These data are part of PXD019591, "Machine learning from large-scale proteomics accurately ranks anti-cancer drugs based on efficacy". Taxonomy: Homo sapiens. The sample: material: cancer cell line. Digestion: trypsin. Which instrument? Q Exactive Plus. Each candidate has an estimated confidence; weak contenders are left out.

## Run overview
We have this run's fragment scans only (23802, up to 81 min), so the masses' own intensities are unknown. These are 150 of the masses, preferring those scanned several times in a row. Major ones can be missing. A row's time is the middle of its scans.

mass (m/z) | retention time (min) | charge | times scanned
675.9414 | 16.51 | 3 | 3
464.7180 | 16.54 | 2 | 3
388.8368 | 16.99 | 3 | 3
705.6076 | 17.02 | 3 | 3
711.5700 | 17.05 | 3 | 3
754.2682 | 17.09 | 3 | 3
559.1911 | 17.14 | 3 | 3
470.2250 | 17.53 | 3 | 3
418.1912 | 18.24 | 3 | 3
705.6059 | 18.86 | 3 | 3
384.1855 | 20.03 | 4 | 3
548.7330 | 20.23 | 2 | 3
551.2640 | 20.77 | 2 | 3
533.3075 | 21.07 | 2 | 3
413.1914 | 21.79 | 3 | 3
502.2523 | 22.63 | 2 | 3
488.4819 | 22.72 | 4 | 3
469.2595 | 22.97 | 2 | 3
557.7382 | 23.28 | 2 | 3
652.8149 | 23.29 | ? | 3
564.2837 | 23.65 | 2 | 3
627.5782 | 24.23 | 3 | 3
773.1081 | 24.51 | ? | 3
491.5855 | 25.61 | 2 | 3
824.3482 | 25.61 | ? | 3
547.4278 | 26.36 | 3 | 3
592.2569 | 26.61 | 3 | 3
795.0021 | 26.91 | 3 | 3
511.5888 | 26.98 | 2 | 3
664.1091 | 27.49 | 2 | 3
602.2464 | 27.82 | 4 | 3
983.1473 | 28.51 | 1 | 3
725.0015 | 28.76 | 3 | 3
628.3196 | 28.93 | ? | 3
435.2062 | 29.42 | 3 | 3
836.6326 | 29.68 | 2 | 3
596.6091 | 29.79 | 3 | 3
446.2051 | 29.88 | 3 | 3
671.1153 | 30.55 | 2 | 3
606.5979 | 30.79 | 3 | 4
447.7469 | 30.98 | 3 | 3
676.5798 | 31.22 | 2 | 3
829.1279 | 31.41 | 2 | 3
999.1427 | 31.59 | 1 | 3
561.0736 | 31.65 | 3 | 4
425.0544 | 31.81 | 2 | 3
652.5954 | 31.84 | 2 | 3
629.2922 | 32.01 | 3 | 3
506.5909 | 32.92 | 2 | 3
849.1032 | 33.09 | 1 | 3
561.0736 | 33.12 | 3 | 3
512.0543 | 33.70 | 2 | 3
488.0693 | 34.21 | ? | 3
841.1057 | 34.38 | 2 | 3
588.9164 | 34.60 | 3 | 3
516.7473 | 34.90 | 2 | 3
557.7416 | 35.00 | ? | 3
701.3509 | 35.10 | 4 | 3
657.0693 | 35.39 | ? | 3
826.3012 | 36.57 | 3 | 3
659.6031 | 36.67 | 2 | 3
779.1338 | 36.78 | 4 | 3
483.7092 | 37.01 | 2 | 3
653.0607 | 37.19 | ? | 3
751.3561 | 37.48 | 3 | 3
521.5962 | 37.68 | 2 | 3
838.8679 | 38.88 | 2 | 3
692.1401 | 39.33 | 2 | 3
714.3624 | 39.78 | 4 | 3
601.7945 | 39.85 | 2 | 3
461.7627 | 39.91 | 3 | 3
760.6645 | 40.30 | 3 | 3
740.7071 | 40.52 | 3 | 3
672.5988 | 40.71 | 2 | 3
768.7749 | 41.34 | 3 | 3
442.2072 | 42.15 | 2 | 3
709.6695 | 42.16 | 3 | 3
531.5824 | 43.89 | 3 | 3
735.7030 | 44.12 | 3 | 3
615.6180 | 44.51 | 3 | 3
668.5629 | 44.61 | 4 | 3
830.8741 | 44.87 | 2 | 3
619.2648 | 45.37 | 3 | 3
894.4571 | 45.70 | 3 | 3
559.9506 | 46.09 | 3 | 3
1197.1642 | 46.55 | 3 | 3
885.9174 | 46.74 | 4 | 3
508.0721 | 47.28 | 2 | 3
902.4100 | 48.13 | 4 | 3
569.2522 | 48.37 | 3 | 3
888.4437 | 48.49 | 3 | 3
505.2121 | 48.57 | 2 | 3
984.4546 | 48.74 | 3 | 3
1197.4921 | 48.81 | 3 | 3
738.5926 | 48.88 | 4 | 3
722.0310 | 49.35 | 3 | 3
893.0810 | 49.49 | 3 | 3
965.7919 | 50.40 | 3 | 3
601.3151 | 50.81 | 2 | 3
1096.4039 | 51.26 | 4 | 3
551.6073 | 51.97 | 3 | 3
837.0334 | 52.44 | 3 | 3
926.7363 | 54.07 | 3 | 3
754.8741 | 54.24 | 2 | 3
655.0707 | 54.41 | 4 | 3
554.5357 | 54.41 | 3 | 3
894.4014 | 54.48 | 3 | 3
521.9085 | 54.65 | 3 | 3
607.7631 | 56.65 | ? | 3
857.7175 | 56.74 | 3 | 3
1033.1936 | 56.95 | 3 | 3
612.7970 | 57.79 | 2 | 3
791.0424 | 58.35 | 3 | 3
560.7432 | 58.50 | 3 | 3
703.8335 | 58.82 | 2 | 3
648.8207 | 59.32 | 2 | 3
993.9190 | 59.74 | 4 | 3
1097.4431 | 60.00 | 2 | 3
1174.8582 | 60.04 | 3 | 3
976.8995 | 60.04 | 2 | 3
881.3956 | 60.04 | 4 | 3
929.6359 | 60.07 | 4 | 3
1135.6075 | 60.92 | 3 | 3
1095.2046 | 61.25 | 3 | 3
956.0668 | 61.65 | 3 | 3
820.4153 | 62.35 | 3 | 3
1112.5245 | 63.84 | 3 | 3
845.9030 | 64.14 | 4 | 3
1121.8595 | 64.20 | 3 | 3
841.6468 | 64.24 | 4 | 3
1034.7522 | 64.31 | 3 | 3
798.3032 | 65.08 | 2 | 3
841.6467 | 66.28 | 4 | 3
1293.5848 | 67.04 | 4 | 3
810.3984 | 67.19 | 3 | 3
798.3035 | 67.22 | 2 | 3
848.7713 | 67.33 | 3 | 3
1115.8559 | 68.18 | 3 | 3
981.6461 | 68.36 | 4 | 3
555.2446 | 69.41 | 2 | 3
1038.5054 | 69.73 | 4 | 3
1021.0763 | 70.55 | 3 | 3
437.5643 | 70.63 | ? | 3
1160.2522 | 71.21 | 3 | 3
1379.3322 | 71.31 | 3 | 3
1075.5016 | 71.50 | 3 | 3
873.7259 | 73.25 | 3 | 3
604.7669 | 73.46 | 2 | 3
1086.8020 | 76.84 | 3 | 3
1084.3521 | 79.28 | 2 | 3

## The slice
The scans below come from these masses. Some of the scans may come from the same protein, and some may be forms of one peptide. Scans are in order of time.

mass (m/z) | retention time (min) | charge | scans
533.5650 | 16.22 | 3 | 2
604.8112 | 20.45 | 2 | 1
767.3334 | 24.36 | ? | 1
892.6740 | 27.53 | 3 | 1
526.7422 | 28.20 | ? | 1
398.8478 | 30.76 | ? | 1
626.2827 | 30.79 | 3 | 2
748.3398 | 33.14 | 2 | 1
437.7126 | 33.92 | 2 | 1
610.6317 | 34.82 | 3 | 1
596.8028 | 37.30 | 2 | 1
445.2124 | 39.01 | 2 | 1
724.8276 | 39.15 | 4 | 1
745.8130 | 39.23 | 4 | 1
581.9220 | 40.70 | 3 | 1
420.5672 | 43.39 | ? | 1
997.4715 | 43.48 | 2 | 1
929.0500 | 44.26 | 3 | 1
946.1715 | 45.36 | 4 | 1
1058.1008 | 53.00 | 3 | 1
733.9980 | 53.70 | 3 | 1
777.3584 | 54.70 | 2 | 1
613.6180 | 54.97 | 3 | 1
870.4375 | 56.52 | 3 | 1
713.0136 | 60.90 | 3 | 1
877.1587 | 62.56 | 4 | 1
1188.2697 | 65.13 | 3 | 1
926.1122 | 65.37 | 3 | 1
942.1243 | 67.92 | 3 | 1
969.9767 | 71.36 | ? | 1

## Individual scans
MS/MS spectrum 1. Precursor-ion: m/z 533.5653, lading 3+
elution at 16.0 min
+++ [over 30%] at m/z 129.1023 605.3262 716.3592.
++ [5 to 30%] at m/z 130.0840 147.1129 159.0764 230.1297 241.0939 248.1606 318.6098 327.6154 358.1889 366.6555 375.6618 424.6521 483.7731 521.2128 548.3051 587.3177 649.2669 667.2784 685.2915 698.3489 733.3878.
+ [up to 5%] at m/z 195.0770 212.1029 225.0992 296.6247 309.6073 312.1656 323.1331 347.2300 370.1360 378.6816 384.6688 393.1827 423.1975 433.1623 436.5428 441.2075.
Assignments:
- 147.11: y1 +K
- 248.16: y2 +T
- 347.23: y3 +V
- 548.31: y6 +GGS
- 605.33: y7 +G
- 733.39: y8 +Q
- 159.08: b2 +AS
- 129.10: y1-H2O
- 130.08: y1-NH3
- 587.32: y7-H2O
- 716.36: y8-NH3
- 358.19: y8-H2O^2
- 667.28: b7-H3PO4
- 384.67: b8-H3PO4^2
- 424.65: b8-H2O^2
- 225.10: int SH
Hits:
1. ASSHSS(ph)QTQGGGSVTK [very low]
2. ASSHS(ph)SQTQGGGSVTK [very low]
3. ASS(ph)HSSQTQGGGSVTK [very low]
4. ASSHSSQT(ph)QGGGSVTK [very low]

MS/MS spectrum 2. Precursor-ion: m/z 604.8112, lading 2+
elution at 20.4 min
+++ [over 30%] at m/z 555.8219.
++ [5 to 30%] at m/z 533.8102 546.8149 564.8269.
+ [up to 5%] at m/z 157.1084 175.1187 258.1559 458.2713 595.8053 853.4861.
Assignments:
- 175.12: y1 +R
- 458.27: y4 +PSV
- 258.16: b2 +RT
- 157.11: y1-H2O
- 853.49: y8-H3PO4
- 555.82: precursor-H3PO4^2
- 595.81: precursor-H2O^2
Hits:
1. RTPS(ph)TKPSVR [low]
2. RTPST(ph)KPSVR [very low]
3. RTPSTKPS(ph)VR [very low]

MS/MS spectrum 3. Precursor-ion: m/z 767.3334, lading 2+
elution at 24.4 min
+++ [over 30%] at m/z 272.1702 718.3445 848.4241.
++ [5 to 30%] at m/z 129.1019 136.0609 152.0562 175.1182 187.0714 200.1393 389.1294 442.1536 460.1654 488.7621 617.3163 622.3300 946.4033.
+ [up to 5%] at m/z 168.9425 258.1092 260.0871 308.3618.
Assignments:
- 175.12: y1 +R
- 272.17: y2 +P
- 946.40: y8
- 260.09: b3 +SDG
- 389.13: b4 +E
- 460.17: b5 +A
- 622.33: y6-H3PO4
- 848.42: y8-H3PO4
- 488.76: y9-H3PO4^2
- 617.32: y12-H3PO4^2
- 442.15: b5-H2O
- 718.34: precursor-H3PO4^2
- 187.07: int GE
- 200.14: int AK
- 258.11: int GEA
Hits:
1. SDGEAKPEPSPS(ph)PR [high]
2. SDGEAKPEPS(ph)PSPR [very low]

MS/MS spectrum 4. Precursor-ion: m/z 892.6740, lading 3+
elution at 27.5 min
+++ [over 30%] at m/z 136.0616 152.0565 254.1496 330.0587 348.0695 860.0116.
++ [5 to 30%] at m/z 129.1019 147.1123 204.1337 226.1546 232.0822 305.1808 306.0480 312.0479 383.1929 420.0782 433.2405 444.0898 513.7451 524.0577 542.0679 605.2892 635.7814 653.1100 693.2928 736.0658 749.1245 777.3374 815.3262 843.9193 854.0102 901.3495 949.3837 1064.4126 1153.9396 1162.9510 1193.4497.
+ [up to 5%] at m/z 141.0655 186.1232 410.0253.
Assignments:
- 147.11: y1 +K
- 204.13: y2 +G
- 305.18: y3 +T
- 433.24: y5 +GA
- 605.29: y7 +GD
- 777.34: y9 +GD
- 949.38: y11 +GD
- 1064.41: y12 +D
- 1193.45: y13 +E
- 1162.95: y22^2
- 129.10: y1-H2O
- 186.12: y2-H2O
- 1153.94: y22-H2O^2
- 141.07: b2-H3PO4
- 254.15: b3-H3PO4
- 383.19: b4-H3PO4
- 513.75: b9-H3PO4^2
- 635.78: b11-H3PO4^2
- 693.29: b12-H3PO4^2
- 815.33: b14-H3PO4^2
- 901.35: b16-H3PO4^2
- 860.01: precursor-H3PO4^3
Hits:
1. S(ph)ALEDKERDEDDEDGDGDGDGATGK [very high]

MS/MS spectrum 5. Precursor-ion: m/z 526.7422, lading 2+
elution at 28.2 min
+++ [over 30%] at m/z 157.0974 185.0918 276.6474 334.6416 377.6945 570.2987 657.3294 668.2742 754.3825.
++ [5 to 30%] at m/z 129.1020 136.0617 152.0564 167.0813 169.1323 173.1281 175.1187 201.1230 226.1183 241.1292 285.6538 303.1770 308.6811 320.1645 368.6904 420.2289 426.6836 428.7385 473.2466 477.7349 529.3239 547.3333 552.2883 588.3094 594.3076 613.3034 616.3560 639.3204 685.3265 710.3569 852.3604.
Assignments:
- 175.12: y1 +R
- 303.18: y2 +Q
- 668.27: y5 +PTS(ph)
- 334.64: y5^2
- 852.36: y7 +PS
- 426.68: y7^2
- 201.12: b2 +LS
- 473.25: y4-H3PO4
- 570.30: y5-H3PO4
- 285.65: y5-H3PO4^2
- 657.33: y6-H3PO4
- 754.38: y7-H3PO4
- 377.69: y7-H3PO4^2
- 173.13: a2
- 157.10: int SP-CO
- 167.08: int SP-H2O
- 185.09: int SP
Hits:
1. LSPSPTS(ph)QR [low]
2. LSPSPT(ph)SQR [low]

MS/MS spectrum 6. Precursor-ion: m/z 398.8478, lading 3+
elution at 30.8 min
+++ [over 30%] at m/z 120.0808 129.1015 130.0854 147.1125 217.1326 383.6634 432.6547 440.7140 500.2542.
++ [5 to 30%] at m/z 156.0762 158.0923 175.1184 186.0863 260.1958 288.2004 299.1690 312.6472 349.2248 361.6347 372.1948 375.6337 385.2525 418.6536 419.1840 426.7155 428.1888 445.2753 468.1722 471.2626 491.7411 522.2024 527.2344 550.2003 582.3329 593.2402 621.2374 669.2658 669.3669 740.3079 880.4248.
Assignments:
- 147.11: y1 +K
- 260.20: y2 +L
- 445.28: y4 +NA
- 582.33: y5 +H
- 669.37: y6 +S
- 375.63: b6^2
- 432.65: b7^2 +N
- 468.17: b8^2 +A
- 129.10: y1-H2O
- 130.09: y1-NH3
- 426.72: y8-H3PO4^2
- 500.25: y9-H3PO4^2
- 428.19: b4-H3PO4
- 383.66: b7-H3PO4^2
- 419.18: b8-H3PO4^2
- 217.13: a2
- 158.09: int NA-CO
- 186.09: int NA
- 299.17: int NAL
- 120.08: Imm-F
Hits:
1. PFS(ph)NSHNALK [very high]

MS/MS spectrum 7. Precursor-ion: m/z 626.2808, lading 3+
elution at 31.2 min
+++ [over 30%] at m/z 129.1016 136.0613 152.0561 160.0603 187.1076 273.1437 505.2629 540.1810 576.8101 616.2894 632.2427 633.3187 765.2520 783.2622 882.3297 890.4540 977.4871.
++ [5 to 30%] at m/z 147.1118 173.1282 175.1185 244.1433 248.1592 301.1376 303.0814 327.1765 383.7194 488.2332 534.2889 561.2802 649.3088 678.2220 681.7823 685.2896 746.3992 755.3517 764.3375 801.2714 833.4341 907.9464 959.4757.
Assignments:
- 147.11: y1 +K
- 248.16: y2 +T
- 505.26: y4 +QE
- 633.32: y5 +Q
- 746.40: y6 +L
- 833.43: y7 +S
- 890.45: y8 +G
- 977.49: y9 +S
- 540.18: b4
- 801.27: b7 +SSS
- 129.10: y1-H2O
- 488.23: y4-NH3
- 616.29: y5-NH3
- 959.48: y9-H2O
- 327.18: b3-H3PO4
- 783.26: b7-H2O
- 882.33: b8-H2O
- 187.11: int SV
Hits:
1. RS(ph)TDSSSVSGSLQQETK [low]
2. RST(ph)DSSSVSGSLQQETK [very low]
3. RSTDS(ph)SSVSGSLQQETK [very low]

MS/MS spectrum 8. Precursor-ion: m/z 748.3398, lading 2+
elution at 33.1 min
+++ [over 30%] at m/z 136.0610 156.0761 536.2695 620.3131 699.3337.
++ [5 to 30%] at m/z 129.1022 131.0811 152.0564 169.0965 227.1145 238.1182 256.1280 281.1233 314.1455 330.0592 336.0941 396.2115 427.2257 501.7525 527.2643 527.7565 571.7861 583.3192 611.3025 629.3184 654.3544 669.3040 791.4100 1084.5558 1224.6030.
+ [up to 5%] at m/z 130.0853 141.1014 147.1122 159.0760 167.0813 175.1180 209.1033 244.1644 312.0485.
Assignments:
- 156.08: y1 +H
- 227.11: y2 +A
- 314.15: y3 +S
- 427.23: y4 +L
- 583.32: y6 +GV
- 654.35: y7 +A
- 791.41: y8 +H
- 396.21: y8^2
- 501.75: y10^2 +PN
- 669.30: y13^2 +PAS(ph)
- 159.08: b2 +SA
- 256.13: b3 +P
- 209.10: y2-H2O
- 536.27: y11-H3PO4^2
- 571.79: y12-H3PO4^2
- 620.31: y13-H3PO4^2
- 238.12: b3-H2O
- 1084.56: b12-H3PO4
- 131.08: a2
- 141.10: int AP-CO
- 169.10: int AP
- 336.09: int PAS(ph)
Hits:
1. SAPAS(ph)PNHAGVLSAH [very high]

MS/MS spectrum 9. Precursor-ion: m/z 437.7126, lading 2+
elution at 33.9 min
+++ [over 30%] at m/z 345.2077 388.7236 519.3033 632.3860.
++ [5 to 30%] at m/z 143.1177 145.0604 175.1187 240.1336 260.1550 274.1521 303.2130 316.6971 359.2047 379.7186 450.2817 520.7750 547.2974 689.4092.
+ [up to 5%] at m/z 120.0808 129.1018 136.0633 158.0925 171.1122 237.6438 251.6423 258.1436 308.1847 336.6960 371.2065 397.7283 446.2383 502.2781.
Assignments:
- 175.12: y1 +R
- 303.21: y2 +K
- 450.28: y3 +F
- 145.06: b2 +SG
- 258.14: b3 +L
- 158.09: y1-NH3
- 519.30: y4-H3PO4
- 260.16: y4-H3PO4^2
- 632.39: y5-H3PO4
- 316.70: y5-H3PO4^2
- 689.41: y6-H3PO4
- 345.21: y6-H3PO4^2
- 240.13: b3-H2O
- 388.72: precursor-H3PO4^2
- 143.12: int GL-CO
- 171.11: int GL
- 120.08: Imm-F
Hits:
1. SGLS(ph)FKR [very high]

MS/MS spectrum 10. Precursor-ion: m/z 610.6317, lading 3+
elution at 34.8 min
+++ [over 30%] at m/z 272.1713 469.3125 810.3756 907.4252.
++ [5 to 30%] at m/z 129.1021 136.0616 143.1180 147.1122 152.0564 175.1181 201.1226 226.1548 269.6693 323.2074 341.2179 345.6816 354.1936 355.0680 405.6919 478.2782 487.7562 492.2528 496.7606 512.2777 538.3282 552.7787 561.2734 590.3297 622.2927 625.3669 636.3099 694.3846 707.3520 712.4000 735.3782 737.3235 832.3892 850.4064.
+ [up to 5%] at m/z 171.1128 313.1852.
Assignments:
- 147.11: y1 +K
- 469.31: y4 +PPK
- 636.31: y5 +S(ph)
- 810.38: y7 +SS
- 405.69: y7^2
- 171.11: b2 +LG
- 622.29: b6
- 735.38: b7 +L
- 850.41: b8 +D
- 907.43: b9 +G
- 129.10: y1-H2O
- 269.67: y5-H3PO4^2
- 625.37: y6-H3PO4
- 313.19: y6-H3PO4^2
- 712.40: y7-H3PO4
- 832.39: b8-H2O
- 143.12: a2
- 201.12: int LS
- 226.15: int PK
- 323.21: int PPK
Hits:
1. LGEHGQLDGLSSS(ph)PPKK [very high]

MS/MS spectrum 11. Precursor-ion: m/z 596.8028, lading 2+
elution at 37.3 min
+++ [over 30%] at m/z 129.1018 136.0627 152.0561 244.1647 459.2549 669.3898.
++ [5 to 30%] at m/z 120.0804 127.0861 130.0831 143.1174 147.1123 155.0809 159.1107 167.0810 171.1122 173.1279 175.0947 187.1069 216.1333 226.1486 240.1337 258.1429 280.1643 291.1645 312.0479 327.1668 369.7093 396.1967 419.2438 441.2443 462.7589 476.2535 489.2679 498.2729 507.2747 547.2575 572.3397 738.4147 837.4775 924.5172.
Assignments:
- 147.11: y1 +K
- 291.16: y3 +GS
- 459.25: y5 +PA
- 572.34: y6 +I
- 669.39: y7 +P
- 171.11: b2 +VA
- 258.14: b3 +S
- 129.10: y1-H2O
- 216.13: y2-H2O
- 441.24: y5-H2O
- 738.41: y8-H3PO4
- 369.71: y8-H3PO4^2
- 837.48: y9-H3PO4
- 419.24: y9-H3PO4^2
- 924.52: y10-H3PO4
- 462.76: y10-H3PO4^2
- 498.27: y11-H3PO4^2
- 240.13: b3-H2O
- 143.12: a2
- 159.11: int SV-CO
- 187.11: int SV
Hits:
1. VASVS(ph)PIPAGSK [very high]

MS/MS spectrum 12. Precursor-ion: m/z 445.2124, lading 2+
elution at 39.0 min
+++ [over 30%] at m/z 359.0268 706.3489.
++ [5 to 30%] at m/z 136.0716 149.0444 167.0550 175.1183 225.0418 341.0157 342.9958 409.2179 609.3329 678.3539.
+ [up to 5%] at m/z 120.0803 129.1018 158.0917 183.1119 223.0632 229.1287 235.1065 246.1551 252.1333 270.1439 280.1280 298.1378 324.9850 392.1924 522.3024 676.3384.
Assignments:
- 175.12: y1 +R
- 246.16: y2 +A
- 409.22: y3 +Y
- 522.30: y4 +I
- 609.33: y5 +S
- 158.09: y1-NH3
- 229.13: y2-NH3
- 392.19: y3-NH3
- 678.35: y6-H3PO4
- 183.11: b2-H3PO4
- 270.14: b3-H3PO4
Hits:
1. IS(ph)SIYAR [very high]

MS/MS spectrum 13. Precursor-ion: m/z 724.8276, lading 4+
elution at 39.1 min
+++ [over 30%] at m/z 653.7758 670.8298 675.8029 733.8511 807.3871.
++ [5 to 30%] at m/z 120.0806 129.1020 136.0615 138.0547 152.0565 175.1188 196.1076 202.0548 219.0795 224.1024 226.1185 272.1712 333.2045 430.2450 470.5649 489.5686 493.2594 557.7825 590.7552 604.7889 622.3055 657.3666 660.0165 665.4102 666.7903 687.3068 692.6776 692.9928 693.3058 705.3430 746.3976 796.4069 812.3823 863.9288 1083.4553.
Assignments:
- 175.12: y1 +R
- 493.26: y9^2
- 557.78: y10^2 +E
- 622.31: y11^2 +E
- 670.83: y12^2 +P
- 219.08: b2 +AM(ox)
- 796.41: y7-NH3
- 705.34: y13-H3PO4^2
- 733.85: y14-H3PO4^2
- 807.39: y15-H3PO4^2
- 863.93: y16-H3PO4^2
- 120.08: Imm-F
Hits:
1. AM(ox)KPPGGESSNLFGS(ph)PEEATPSSRPNR [high]

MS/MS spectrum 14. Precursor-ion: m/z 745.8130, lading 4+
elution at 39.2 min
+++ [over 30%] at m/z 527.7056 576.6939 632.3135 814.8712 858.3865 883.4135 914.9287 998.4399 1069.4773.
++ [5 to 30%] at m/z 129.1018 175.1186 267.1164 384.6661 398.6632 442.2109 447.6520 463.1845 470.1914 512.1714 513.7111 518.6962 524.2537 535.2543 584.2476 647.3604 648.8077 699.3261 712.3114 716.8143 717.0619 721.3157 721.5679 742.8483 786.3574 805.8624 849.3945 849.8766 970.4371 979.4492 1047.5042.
Assignments:
- 175.12: y1 +R
- 632.31: y5
- 883.41: y7 +HN
- 442.21: y7^2
- 998.44: y8 +D
- 1069.48: y9 +A
- 648.81: y11^2 +NL
- 699.33: y12^2 +T
- 742.85: y13^2 +S
- 786.36: y14^2 +S
- 814.87: y15^2 +G
- 858.39: y16^2 +S
- 914.93: y17^2 +L
- 979.45: y18^2 +E
- 447.65: b8^2
- 512.17: b9^2 +E
- 576.69: b10^2 +E
- 805.86: y15-H2O^2
- 849.88: y16-NH3^2
- 970.44: y18-H2O^2
- 398.66: b8-H3PO4^2
- 463.18: b9-H3PO4^2
- 527.71: b10-H3PO4^2
- 584.25: b11-H3PO4^2
- 721.32: precursor-H3PO4^4
- 721.57: precursor-H3PO4^4 M+1
Hits:
1. DGSS(ph)KSDHEELSGSSTNLADHNPSSWR [very low]
2. DGSSKS(ph)DHEELSGSSTNLADHNPSSWR [very low]
3. DGS(ph)SKSDHEELSGSSTNLADHNPSSWR [very low]

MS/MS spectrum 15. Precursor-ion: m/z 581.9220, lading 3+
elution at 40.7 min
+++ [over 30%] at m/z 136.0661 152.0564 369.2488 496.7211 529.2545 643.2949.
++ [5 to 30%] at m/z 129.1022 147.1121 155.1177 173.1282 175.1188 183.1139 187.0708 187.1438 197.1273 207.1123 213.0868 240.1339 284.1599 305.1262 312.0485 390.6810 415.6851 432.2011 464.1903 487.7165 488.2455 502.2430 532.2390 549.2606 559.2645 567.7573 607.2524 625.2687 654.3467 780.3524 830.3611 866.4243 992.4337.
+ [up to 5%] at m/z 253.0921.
Assignments:
- 175.12: y1 +R
- 432.20: y3 +PC(cam)
- 529.25: y4 +P
- 643.29: y5 +N
- 780.35: y6 +H
- 390.68: y6^2
- 992.43: y8 +PD
- 496.72: y8^2
- 532.24: y9^2 +A
- 567.76: y10^2 +A
- 625.27: y11^2 +D
- 487.72: y8-H2O^2
- 183.11: b2-H3PO4
- 284.16: b3-H3PO4
- 654.35: b7-H3PO4
- 866.42: b9-H3PO4
- 502.24: b10-H3PO4^2
- 559.26: b11-H3PO4^2
- 253.09: a2
- 549.26: precursor-H3PO4^3
- 187.07: int DA
- 213.09: int PD
- 240.13: int AAP
- 464.19: int PDHN
Hits:
1. S(ph)LTLDAAPDHNPPC(cam)R [high]
2. SLT(ph)LDAAPDHNPPC(cam)R [very low]

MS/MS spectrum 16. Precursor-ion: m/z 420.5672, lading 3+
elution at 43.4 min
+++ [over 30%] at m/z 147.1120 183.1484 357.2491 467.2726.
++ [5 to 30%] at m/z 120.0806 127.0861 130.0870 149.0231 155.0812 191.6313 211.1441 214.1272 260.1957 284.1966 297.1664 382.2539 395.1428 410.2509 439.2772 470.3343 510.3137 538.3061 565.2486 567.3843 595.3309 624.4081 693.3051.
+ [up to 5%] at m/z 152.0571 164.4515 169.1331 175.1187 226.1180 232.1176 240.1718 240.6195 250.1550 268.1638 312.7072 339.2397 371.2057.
Assignments:
- 147.11: y1 +K
- 260.20: y2 +I
- 357.25: y3 +P
- 470.33: y4 +I
- 567.38: y5 +P
- 284.20: y5^2
- 624.41: y6 +G
- 312.71: y6^2
- 214.13: b2 +RG
- 395.14: b3 +T(ph)
- 565.25: b5 +IG
- 693.31: b7 +AG
- 130.09: y1-NH3
- 339.24: y3-H2O
- 297.17: b3-H3PO4
- 410.25: b4-H3PO4
- 467.27: b5-H3PO4
- 538.31: b6-H3PO4
- 595.33: b7-H3PO4
- 127.09: int GP-CO
- 155.08: int GP
- 183.15: int PI-CO
- 211.14: int PI
- 226.12: int AGP
- 268.16: int GPI
Hits:
1. RGT(ph)IGAGPIPIK [very high]

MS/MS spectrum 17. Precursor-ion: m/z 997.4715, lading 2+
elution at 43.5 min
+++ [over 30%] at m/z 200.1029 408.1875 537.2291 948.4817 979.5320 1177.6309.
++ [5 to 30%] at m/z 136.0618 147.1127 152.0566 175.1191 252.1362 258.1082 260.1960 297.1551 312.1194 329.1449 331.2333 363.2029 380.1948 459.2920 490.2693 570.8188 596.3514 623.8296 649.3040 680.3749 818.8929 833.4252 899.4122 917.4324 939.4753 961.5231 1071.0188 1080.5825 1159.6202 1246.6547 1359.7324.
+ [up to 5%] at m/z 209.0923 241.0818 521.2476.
Assignments:
- 147.11: y1 +K
- 260.20: y2 +L
- 331.23: y3 +A
- 459.29: y4 +Q
- 596.35: y5 +H
- 979.53: y10
- 490.27: y10^2
- 1080.58: y11 +T
- 1177.63: y12 +P
- 209.09: b2 +(pyro)-QP
- 408.19: b4 +AQ
- 537.23: b5 +E
- 961.52: y10-H2O
- 1159.62: y12-H2O
- 1246.65: y13-H3PO4
- 623.83: y13-H3PO4^2
- 1359.73: y14-H3PO4
- 680.37: y14-H3PO4^2
- 917.43: b9-H3PO4
- 818.89: b17-H3PO4^2
- 252.14: a3
- 380.19: a4
- 948.48: precursor-H3PO4^2
- 200.10: int AQ
- 258.11: int QE
- 297.16: int PAQ
- 329.14: int AQE
- 521.25: int PGGTAH
Hits:
1. (pyro)-QPAQELS(ph)PTPGGTAHQALK [very high]

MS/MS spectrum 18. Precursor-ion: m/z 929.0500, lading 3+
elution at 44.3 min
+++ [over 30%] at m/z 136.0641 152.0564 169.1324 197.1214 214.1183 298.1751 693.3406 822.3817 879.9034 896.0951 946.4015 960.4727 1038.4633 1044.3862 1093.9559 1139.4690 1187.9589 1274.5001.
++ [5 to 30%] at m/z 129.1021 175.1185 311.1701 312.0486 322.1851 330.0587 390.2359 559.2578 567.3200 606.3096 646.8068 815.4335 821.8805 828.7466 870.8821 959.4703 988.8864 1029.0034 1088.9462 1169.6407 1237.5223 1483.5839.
Assignments:
- 390.24: y3 +KDK
- 606.31: y5 +SE
- 693.34: y6 +S
- 822.38: y7 +E
- 1038.46: y9 +SE
- 214.12: b2 +VN
- 311.17: b3 +P
- 129.10: y1-H2O
- 1483.58: y13-H3PO4
- 988.89: y17-H3PO4^2
- 1088.95: y19-H3PO4^2
- 1139.47: y20-H3PO4^2
- 1237.52: y22-H3PO4^2
- 298.18: int PVT
Hits:
1. VNPVTSLSENYTC(cam)S(ph)DSEESSEKDK [low]
2. VNPVTSLSENYT(ph)C(cam)SDSEESSEKDK [very low]
3. VNPVTSLS(ph)ENYTC(cam)SDSEESSEKDK [very low]

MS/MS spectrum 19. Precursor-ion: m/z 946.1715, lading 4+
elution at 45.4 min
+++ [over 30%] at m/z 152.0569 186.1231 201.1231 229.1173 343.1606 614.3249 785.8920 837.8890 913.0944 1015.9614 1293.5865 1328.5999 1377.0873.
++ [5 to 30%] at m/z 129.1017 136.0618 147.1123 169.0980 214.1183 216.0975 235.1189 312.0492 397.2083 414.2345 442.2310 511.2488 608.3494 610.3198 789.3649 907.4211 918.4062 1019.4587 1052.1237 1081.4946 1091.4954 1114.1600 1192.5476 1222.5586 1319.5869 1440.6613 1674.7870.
Assignments:
- 147.11: y1 +K
- 1091.50: y10
- 1192.55: y11 +T
- 1293.59: y12 +T
- 1440.66: y13 +F
- 789.36: y14^2 +H
- 1674.79: y15 +P
- 837.89: y15^2
- 1015.96: y18^2 +PVC(cam)
- 1052.12: y28^3
- 1114.16: y30^3 +SV
- 229.12: b2 +DI
- 343.16: b3 +N
- 442.23: b4 +V
- 129.10: y1-H2O
- 1328.60: y24-H3PO4^2
- 511.25: b5-H2O
- 610.32: b6-H2O
- 1222.56: b12-H2O
- 201.12: a2
- 414.23: a4
- 186.12: int NV-CO
- 214.12: int NV
- 216.10: int SQ
- 235.12: int PH
Hits:
1. DINVSVGSQQPDTKDS(ph)PVC(cam)PHFTTNGNENSSIEK [moderate]
2. DINVSVGSQQPDT(ph)KDSPVC(cam)PHFTTNGNENSSIEK [very low]

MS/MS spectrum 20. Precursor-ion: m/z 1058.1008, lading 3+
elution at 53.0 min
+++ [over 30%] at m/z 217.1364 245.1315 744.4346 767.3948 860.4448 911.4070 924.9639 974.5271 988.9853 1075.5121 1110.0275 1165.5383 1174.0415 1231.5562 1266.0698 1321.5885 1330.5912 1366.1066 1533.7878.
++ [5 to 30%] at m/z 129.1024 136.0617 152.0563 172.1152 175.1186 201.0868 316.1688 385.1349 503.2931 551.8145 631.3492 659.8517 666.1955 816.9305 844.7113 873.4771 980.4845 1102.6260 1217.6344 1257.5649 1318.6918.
Assignments:
- 175.12: y1 +R
- 503.29: y4 +NTL
- 631.35: y5 +Q
- 744.43: y6 +L
- 873.48: y7 +E
- 974.53: y8 +T
- 1102.63: y9 +K
- 551.81: y9^2
- 1217.63: y10 +D
- 1318.69: y11 +T
- 659.85: y11^2
- 1533.79: y13 +SQ
- 767.39: y13^2
- 816.93: y14^2 +V
- 860.44: y15^2 +S
- 924.96: y16^2 +E
- 1075.51: y19^2 +GDE
- 245.13: b2 +ML
- 316.17: b3 +A
- 980.48: y17-H2O^2
- 1110.03: y20-H3PO4^2
- 217.14: a2
- 201.09: int AE
Hits:
1. MLAES(ph)DES(ph)GDEESVSQTDKTELQNTLR [very high]

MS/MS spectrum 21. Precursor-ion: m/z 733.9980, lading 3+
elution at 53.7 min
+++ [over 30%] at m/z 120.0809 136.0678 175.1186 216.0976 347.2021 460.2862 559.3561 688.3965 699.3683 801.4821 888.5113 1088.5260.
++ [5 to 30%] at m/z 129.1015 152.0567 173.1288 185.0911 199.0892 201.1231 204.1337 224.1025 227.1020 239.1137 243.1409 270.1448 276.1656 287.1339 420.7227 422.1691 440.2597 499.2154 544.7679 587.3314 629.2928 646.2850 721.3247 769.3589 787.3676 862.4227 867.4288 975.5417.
Assignments:
- 175.12: y1 +R
- 276.17: y2 +T
- 347.20: y3 +A
- 460.29: y4 +L
- 559.36: y5 +V
- 688.40: y6 +E
- 801.48: y7 +L
- 888.51: y8 +S
- 975.54: y9 +S
- 216.10: b2 +SQ
- 287.13: b3 +A
- 629.29: b7
- 173.13: int SL-CO
- 185.09: int SP
- 201.12: int SL
Hits:
1. SQATSPGQT(ph)N(deam)GDSSLEVLATR [moderate]

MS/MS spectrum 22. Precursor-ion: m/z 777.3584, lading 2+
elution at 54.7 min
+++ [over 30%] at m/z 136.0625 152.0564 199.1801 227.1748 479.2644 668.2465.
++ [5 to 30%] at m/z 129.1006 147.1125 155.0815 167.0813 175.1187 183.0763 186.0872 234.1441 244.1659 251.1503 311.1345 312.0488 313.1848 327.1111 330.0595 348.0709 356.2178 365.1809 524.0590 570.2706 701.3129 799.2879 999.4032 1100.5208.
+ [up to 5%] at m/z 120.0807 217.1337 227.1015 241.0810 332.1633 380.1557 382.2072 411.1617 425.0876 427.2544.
Assignments:
- 147.11: y1 +K
- 244.17: y2 +P
- 411.16: y3 +S(ph)
- 668.25: y5 +PC(cam)
- 799.29: y6 +M
- 999.40: y8 +SL
- 227.17: b2 +LL
- 356.22: b3 +E
- 427.25: b4 +A
- 129.10: y1-H2O
- 313.18: y3-H3PO4
- 570.27: y5-H3PO4
- 701.31: y6-H3PO4
- 1100.52: y10-H3PO4
- 199.18: a2
- 332.16: int SLM
- 425.09: int PC(cam)S(ph)
Hits:
1. LLEAQSLMPC(cam)S(ph)PK [very high]

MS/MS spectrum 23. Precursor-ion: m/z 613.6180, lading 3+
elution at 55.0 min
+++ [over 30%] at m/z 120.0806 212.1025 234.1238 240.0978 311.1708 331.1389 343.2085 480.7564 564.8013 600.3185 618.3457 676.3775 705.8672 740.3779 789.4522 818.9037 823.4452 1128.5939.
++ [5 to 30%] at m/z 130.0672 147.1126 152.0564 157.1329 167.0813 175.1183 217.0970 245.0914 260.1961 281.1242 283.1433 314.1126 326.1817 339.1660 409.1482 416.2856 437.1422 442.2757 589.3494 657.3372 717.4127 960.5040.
Assignments:
- 175.12: y1 +R
- 343.21: y3 +PA
- 442.28: y4 +V
- 589.35: y5 +F
- 676.38: y6 +S
- 823.45: y7 +F
- 960.50: y8 +H
- 480.76: y8^2
- 1128.59: y10 +PA
- 564.80: y10^2
- 600.32: y11^2 +A
- 657.34: y12^2 +N
- 705.87: y13^2 +P
- 326.18: y3-NH3
- 740.38: y14-H3PO4^2
- 245.09: b2-NH3
- 331.14: b3-H3PO4
- 234.12: a2
- 212.10: int PN
- 120.08: Imm-F
Hits:
1. NFS(ph)PNAPAHFSFVPAR [very high]

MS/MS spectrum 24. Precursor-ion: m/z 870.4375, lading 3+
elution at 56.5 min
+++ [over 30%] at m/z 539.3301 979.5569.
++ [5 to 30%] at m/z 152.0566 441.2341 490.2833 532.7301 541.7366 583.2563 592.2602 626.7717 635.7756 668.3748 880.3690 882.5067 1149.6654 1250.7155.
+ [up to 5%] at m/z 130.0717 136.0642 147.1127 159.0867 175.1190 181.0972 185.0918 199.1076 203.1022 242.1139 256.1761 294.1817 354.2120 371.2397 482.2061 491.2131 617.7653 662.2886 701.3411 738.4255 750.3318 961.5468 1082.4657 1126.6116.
Assignments:
- 175.12: y1 +R
- 371.24: y3 +PV
- 539.33: y5 +PA
- 668.37: y6 +E
- 882.51: y8 +TL
- 979.56: y9 +P
- 490.28: y9^2
- 1149.67: y11 +GL
- 1250.72: y12 +T
- 256.18: b2 +RV
- 354.21: y3-NH3
- 961.55: y9-H2O
- 880.37: b7-H2O
- 491.21: b8-H2O^2
- 1082.47: b9-H2O
- 541.74: b9-H2O^2
- 592.26: b10-H2O^2
- 635.78: b11-H2O^2
- 750.33: b14-H2O^2
- 181.10: int PT-H2O
- 185.09: int TT-H2O
- 199.11: int PT
- 203.10: int TT
- 441.23: int PTLE
Hits:
1. RVSS(ph)TWTTTTSATGLPTLEPAPVR [very low]
2. RVS(ph)STWTTTTSATGLPTLEPAPVR [very low]
3. RVSST(ph)WTTTTSATGLPTLEPAPVR [very low]

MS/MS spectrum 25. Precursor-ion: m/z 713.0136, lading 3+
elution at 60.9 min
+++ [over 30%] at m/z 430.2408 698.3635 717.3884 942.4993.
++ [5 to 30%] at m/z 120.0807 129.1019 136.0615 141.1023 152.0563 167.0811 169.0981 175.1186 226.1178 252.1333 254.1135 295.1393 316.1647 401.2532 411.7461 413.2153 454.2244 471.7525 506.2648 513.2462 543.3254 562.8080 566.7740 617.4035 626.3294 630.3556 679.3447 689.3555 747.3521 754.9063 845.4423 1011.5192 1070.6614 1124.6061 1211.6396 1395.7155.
Assignments:
- 175.12: y1 +R
- 430.24: y4 +PAS
- 543.33: y5 +L
- 630.36: y6 +S
- 717.39: y7 +S
- 845.44: y8 +Q
- 942.50: y9 +P
- 471.75: y9^2
- 747.35: y14^2
- 316.16: y3-NH3
- 413.22: y4-NH3
- 1011.52: y10-H3PO4
- 506.26: y10-H3PO4^2
- 1124.61: y11-H3PO4
- 562.81: y11-H3PO4^2
- 1211.64: y12-H3PO4
- 1395.72: y14-H3PO4
- 698.36: y14-H3PO4^2
- 754.91: y15-H3PO4^2
- 295.14: b4-H2O
- 513.25: b6-H2O
- 626.33: b7-H2O
- 141.10: int PA-CO
- 169.10: int PA
- 226.12: int PQ
- 120.08: Imm-F
Hits:
1. GGTPAFLPSSLS(ph)PQSSLPASR [very high]

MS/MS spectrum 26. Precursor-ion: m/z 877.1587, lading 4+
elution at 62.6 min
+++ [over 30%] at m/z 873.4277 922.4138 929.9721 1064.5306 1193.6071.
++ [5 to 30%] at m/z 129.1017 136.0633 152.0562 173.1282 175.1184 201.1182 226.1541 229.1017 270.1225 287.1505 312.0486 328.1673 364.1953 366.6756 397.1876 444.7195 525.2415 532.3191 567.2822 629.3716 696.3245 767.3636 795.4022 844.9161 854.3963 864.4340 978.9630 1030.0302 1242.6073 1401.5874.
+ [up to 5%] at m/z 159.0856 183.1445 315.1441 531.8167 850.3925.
Assignments:
- 175.12: y1 +R
- 567.28: y5
- 696.32: y6 +E
- 767.36: y7 +A
- 854.40: y8 +S
- 1064.53: y10 +PL
- 850.39: y16^2
- 922.41: y18^2 +GS
- 978.96: y19^2 +L
- 1242.61: y24^2
- 315.14: b2 +QW
- 844.92: y17-H3PO4^2
- 873.43: y18-H3PO4^2
- 929.97: y19-H3PO4^2
- 1030.03: y21-H3PO4^2
- 1193.61: y24-H3PO4^2
- 397.19: b3-NH3
- 525.24: b4-H2O
- 287.15: a2
- 226.15: int PK
- 229.10: int PM
- 328.17: int PMV
Hits:
1. QWVESS(ph)PKPMVSLLGSGRPTGS(ph)PLSAEFSGTR [low]
2. QWVES(ph)SPKPMVSLLGSGRPTGS(ph)PLSAEFSGTR [very low]
3. QWVESS(ph)PKPMVSLLGSGRPT(ph)GSPLSAEFSGTR [very low]

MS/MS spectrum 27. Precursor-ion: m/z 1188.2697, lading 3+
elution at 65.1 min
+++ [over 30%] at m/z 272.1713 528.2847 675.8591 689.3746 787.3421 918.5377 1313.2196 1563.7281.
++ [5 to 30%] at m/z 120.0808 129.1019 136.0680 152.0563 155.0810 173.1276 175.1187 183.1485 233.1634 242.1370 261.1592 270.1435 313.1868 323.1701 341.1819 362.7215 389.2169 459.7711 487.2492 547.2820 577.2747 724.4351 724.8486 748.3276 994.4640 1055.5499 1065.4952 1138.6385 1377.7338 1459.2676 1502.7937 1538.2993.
Assignments:
- 175.12: y1 +R
- 272.17: y2 +P
- 787.34: y7
- 577.27: y11^2
- 724.85: y14^2 +PPT
- 261.16: b2 +FI
- 389.22: b3 +Q
- 547.28: b5 +AS
- 689.37: y7-H3PO4
- 528.28: y11-H3PO4^2
- 675.86: y14-H3PO4^2
- 233.16: a2
- 155.08: int PG
- 270.14: int PTA
- 313.19: int IQA
- 120.08: Imm-F
Hits:
1. FIQASYEPLGISLRPLEAEPPTPPTAPPPGS(ph)PR [high]

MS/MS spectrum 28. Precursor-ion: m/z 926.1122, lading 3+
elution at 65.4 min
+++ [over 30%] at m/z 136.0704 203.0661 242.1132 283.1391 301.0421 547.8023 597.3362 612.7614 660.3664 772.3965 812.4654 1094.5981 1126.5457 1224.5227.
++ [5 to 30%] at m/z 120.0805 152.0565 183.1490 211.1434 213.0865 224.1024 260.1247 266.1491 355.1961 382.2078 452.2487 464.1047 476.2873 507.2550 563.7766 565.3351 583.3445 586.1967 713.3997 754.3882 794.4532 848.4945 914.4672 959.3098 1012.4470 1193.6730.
Assignments: no assignments
Hits: unidentified

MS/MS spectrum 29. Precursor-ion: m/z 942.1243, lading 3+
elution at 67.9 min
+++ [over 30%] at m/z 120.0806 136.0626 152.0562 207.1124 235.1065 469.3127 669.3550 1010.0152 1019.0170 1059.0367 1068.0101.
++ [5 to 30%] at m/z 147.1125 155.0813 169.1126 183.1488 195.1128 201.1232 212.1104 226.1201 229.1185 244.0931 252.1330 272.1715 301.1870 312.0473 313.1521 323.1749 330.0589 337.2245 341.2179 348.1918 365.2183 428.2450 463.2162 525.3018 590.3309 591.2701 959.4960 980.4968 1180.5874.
Assignments:
- 147.11: y1 +K
- 469.31: y4 +PPK
- 1068.01: y20^2
- 235.11: b2 +SF
- 348.19: b3 +L
- 463.22: b4 +D
- 591.27: b5 +Q
- 1019.02: y20-H3PO4^2
- 207.11: a2
- 195.11: int PP
- 201.12: int VT
- 229.12: int LD
- 244.09: int DQ
- 120.08: Imm-F
Hits:
1. SFLDQVTGFLGEHGQLDGLSSS(ph)PPKK [low]
2. SFLDQVTGFLGEHGQLDGLS(ph)SSPPKK [very low]
3. SFLDQVTGFLGEHGQLDGLSS(ph)SPPKK [very low]

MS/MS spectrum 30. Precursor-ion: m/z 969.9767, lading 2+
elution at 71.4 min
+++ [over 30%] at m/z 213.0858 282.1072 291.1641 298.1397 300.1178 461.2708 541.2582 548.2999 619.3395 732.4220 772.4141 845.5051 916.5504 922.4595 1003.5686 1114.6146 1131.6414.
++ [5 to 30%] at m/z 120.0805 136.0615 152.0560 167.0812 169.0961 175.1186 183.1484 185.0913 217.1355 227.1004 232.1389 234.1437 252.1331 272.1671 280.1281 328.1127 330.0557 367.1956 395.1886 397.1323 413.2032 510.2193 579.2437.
Assignments:
- 234.14: y2 +SK
- 291.16: y3 +G
- 461.27: y5 +GL
- 548.30: y6 +S
- 619.34: y7 +A
- 732.42: y8 +L
- 845.51: y9 +L
- 916.55: y10 +A
- 1003.57: y11 +S
- 1131.64: y12 +Q
- 772.41: y16^2
- 1114.61: y12-NH3
- 298.14: b3-H3PO4
- 395.19: b4-H3PO4
- 510.22: b5-H3PO4
- 185.09: int DP-CO
- 213.09: int DP
- 282.11: int PDS-H2O
- 300.12: int PDS
- 328.11: int DPD
- 413.20: int PDSI
- 541.26: int PDSIQ
Hits:
1. S(ph)IDPDSIQSALLASGLGSK [very high]

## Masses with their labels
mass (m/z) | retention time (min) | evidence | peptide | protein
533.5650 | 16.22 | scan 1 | ASSHSS(ph)QTQGGGSVTK (site uncertain) | LMNA
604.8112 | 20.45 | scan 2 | RTPS(ph)TKPSVR (site uncertain) | MTSS1
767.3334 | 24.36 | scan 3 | SDGEAKPEPSPS(ph)PR (site uncertain) | DNMT1
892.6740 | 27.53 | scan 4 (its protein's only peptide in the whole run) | S(ph)ALEDKERDEDDEDGDGDGDGATGK | METAP2 (rests on one peptide)
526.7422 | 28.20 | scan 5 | LSPSPTS(ph)QR (site uncertain) | LMNA
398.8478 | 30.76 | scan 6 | PFS(ph)NSHNALK | CKB
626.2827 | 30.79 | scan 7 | RS(ph)TDSSSVSGSLQQETK (site uncertain) | CAAP1
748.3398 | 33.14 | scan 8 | SAPAS(ph)PNHAGVLSAH | FOXK2
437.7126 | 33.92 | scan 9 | SGLS(ph)FKR | MARCKSL1
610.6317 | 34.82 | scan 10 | LGEHGQLDGLSSS(ph)PPKK | UBXN7
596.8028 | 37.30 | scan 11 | VASVS(ph)PIPAGSK | DYNC1LI1
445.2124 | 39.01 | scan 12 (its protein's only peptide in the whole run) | IS(ph)SIYAR | SMC1A (rests on one peptide)
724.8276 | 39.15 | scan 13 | AM(ox)KPPGGESSNLFGS(ph)PEEATPSSRPNR | JPT2
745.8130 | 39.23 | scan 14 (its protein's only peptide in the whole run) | DGSS(ph)KSDHEELSGSSTNLADHNPSSWR (site uncertain) | MEIS2 (rests on one peptide)
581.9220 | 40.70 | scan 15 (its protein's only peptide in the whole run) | S(ph)LTLDAAPDHNPPC(cam)R (site uncertain) | NBR1 (rests on one peptide)
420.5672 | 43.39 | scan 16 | RGT(ph)IGAGPIPIK | MTSS1
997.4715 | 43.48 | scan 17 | (pyro)-QPAQELS(ph)PTPGGTAHQALK | CEP131
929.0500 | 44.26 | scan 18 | VNPVTSLSENYTC(cam)S(ph)DSEESSEKDK (site uncertain) | PDE3A
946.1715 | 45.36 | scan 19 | DINVSVGSQQPDTKDS(ph)PVC(cam)PHFTTNGNENSSIEK (site uncertain) | LRBA
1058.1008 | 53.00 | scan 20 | MLAES(ph)DES(ph)GDEESVSQTDKTELQNTLR | OSBP
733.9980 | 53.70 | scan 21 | SQATSPGQT(ph)N(deam)GDSSLEVLATR (uncertain) | PDLIM2, if the peptide is right
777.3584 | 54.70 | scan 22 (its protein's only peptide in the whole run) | LLEAQSLMPC(cam)S(ph)PK | STIL (rests on one peptide)
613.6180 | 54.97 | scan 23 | NFS(ph)PNAPAHFSFVPAR | MAST2
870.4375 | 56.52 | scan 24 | RVSS(ph)TWTTTTSATGLPTLEPAPVR (only a guess) | PDE3A, if the peptide is right
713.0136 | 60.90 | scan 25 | GGTPAFLPSSLS(ph)PQSSLPASR | PDLIM2
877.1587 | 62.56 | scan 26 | QWVESS(ph)PKPMVSLLGSGRPTGS(ph)PLSAEFSGTR (site uncertain) | TNS3
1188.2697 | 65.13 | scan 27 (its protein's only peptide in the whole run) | FIQASYEPLGISLRPLEAEPPTPPTAPPPGS(ph)PR | BCL6B (rests on one peptide)
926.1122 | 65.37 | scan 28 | no label | -
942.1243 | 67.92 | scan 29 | SFLDQVTGFLGEHGQLDGLSSS(ph)PPKK (site uncertain) | UBXN7
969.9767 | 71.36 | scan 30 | S(ph)IDPDSIQSALLASGLGSK | SBNO1

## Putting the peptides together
- Scans 1 and 5: 2 peptides of Prelamin-A/C (LMNA, P02545). These scans cover residues 389-397 and 402-417 of its 664 residues.
- Scans 2 and 16: 2 peptides of Protein MTSS 1 (MTSS1, O43312). These scans cover residues 591-612 of its 755 residues.
- Scans 10 and 29: 2 peptides of UBX domain-containing protein 7 (UBXN7, O94888). These scans cover residues 249-274 of its 489 residues.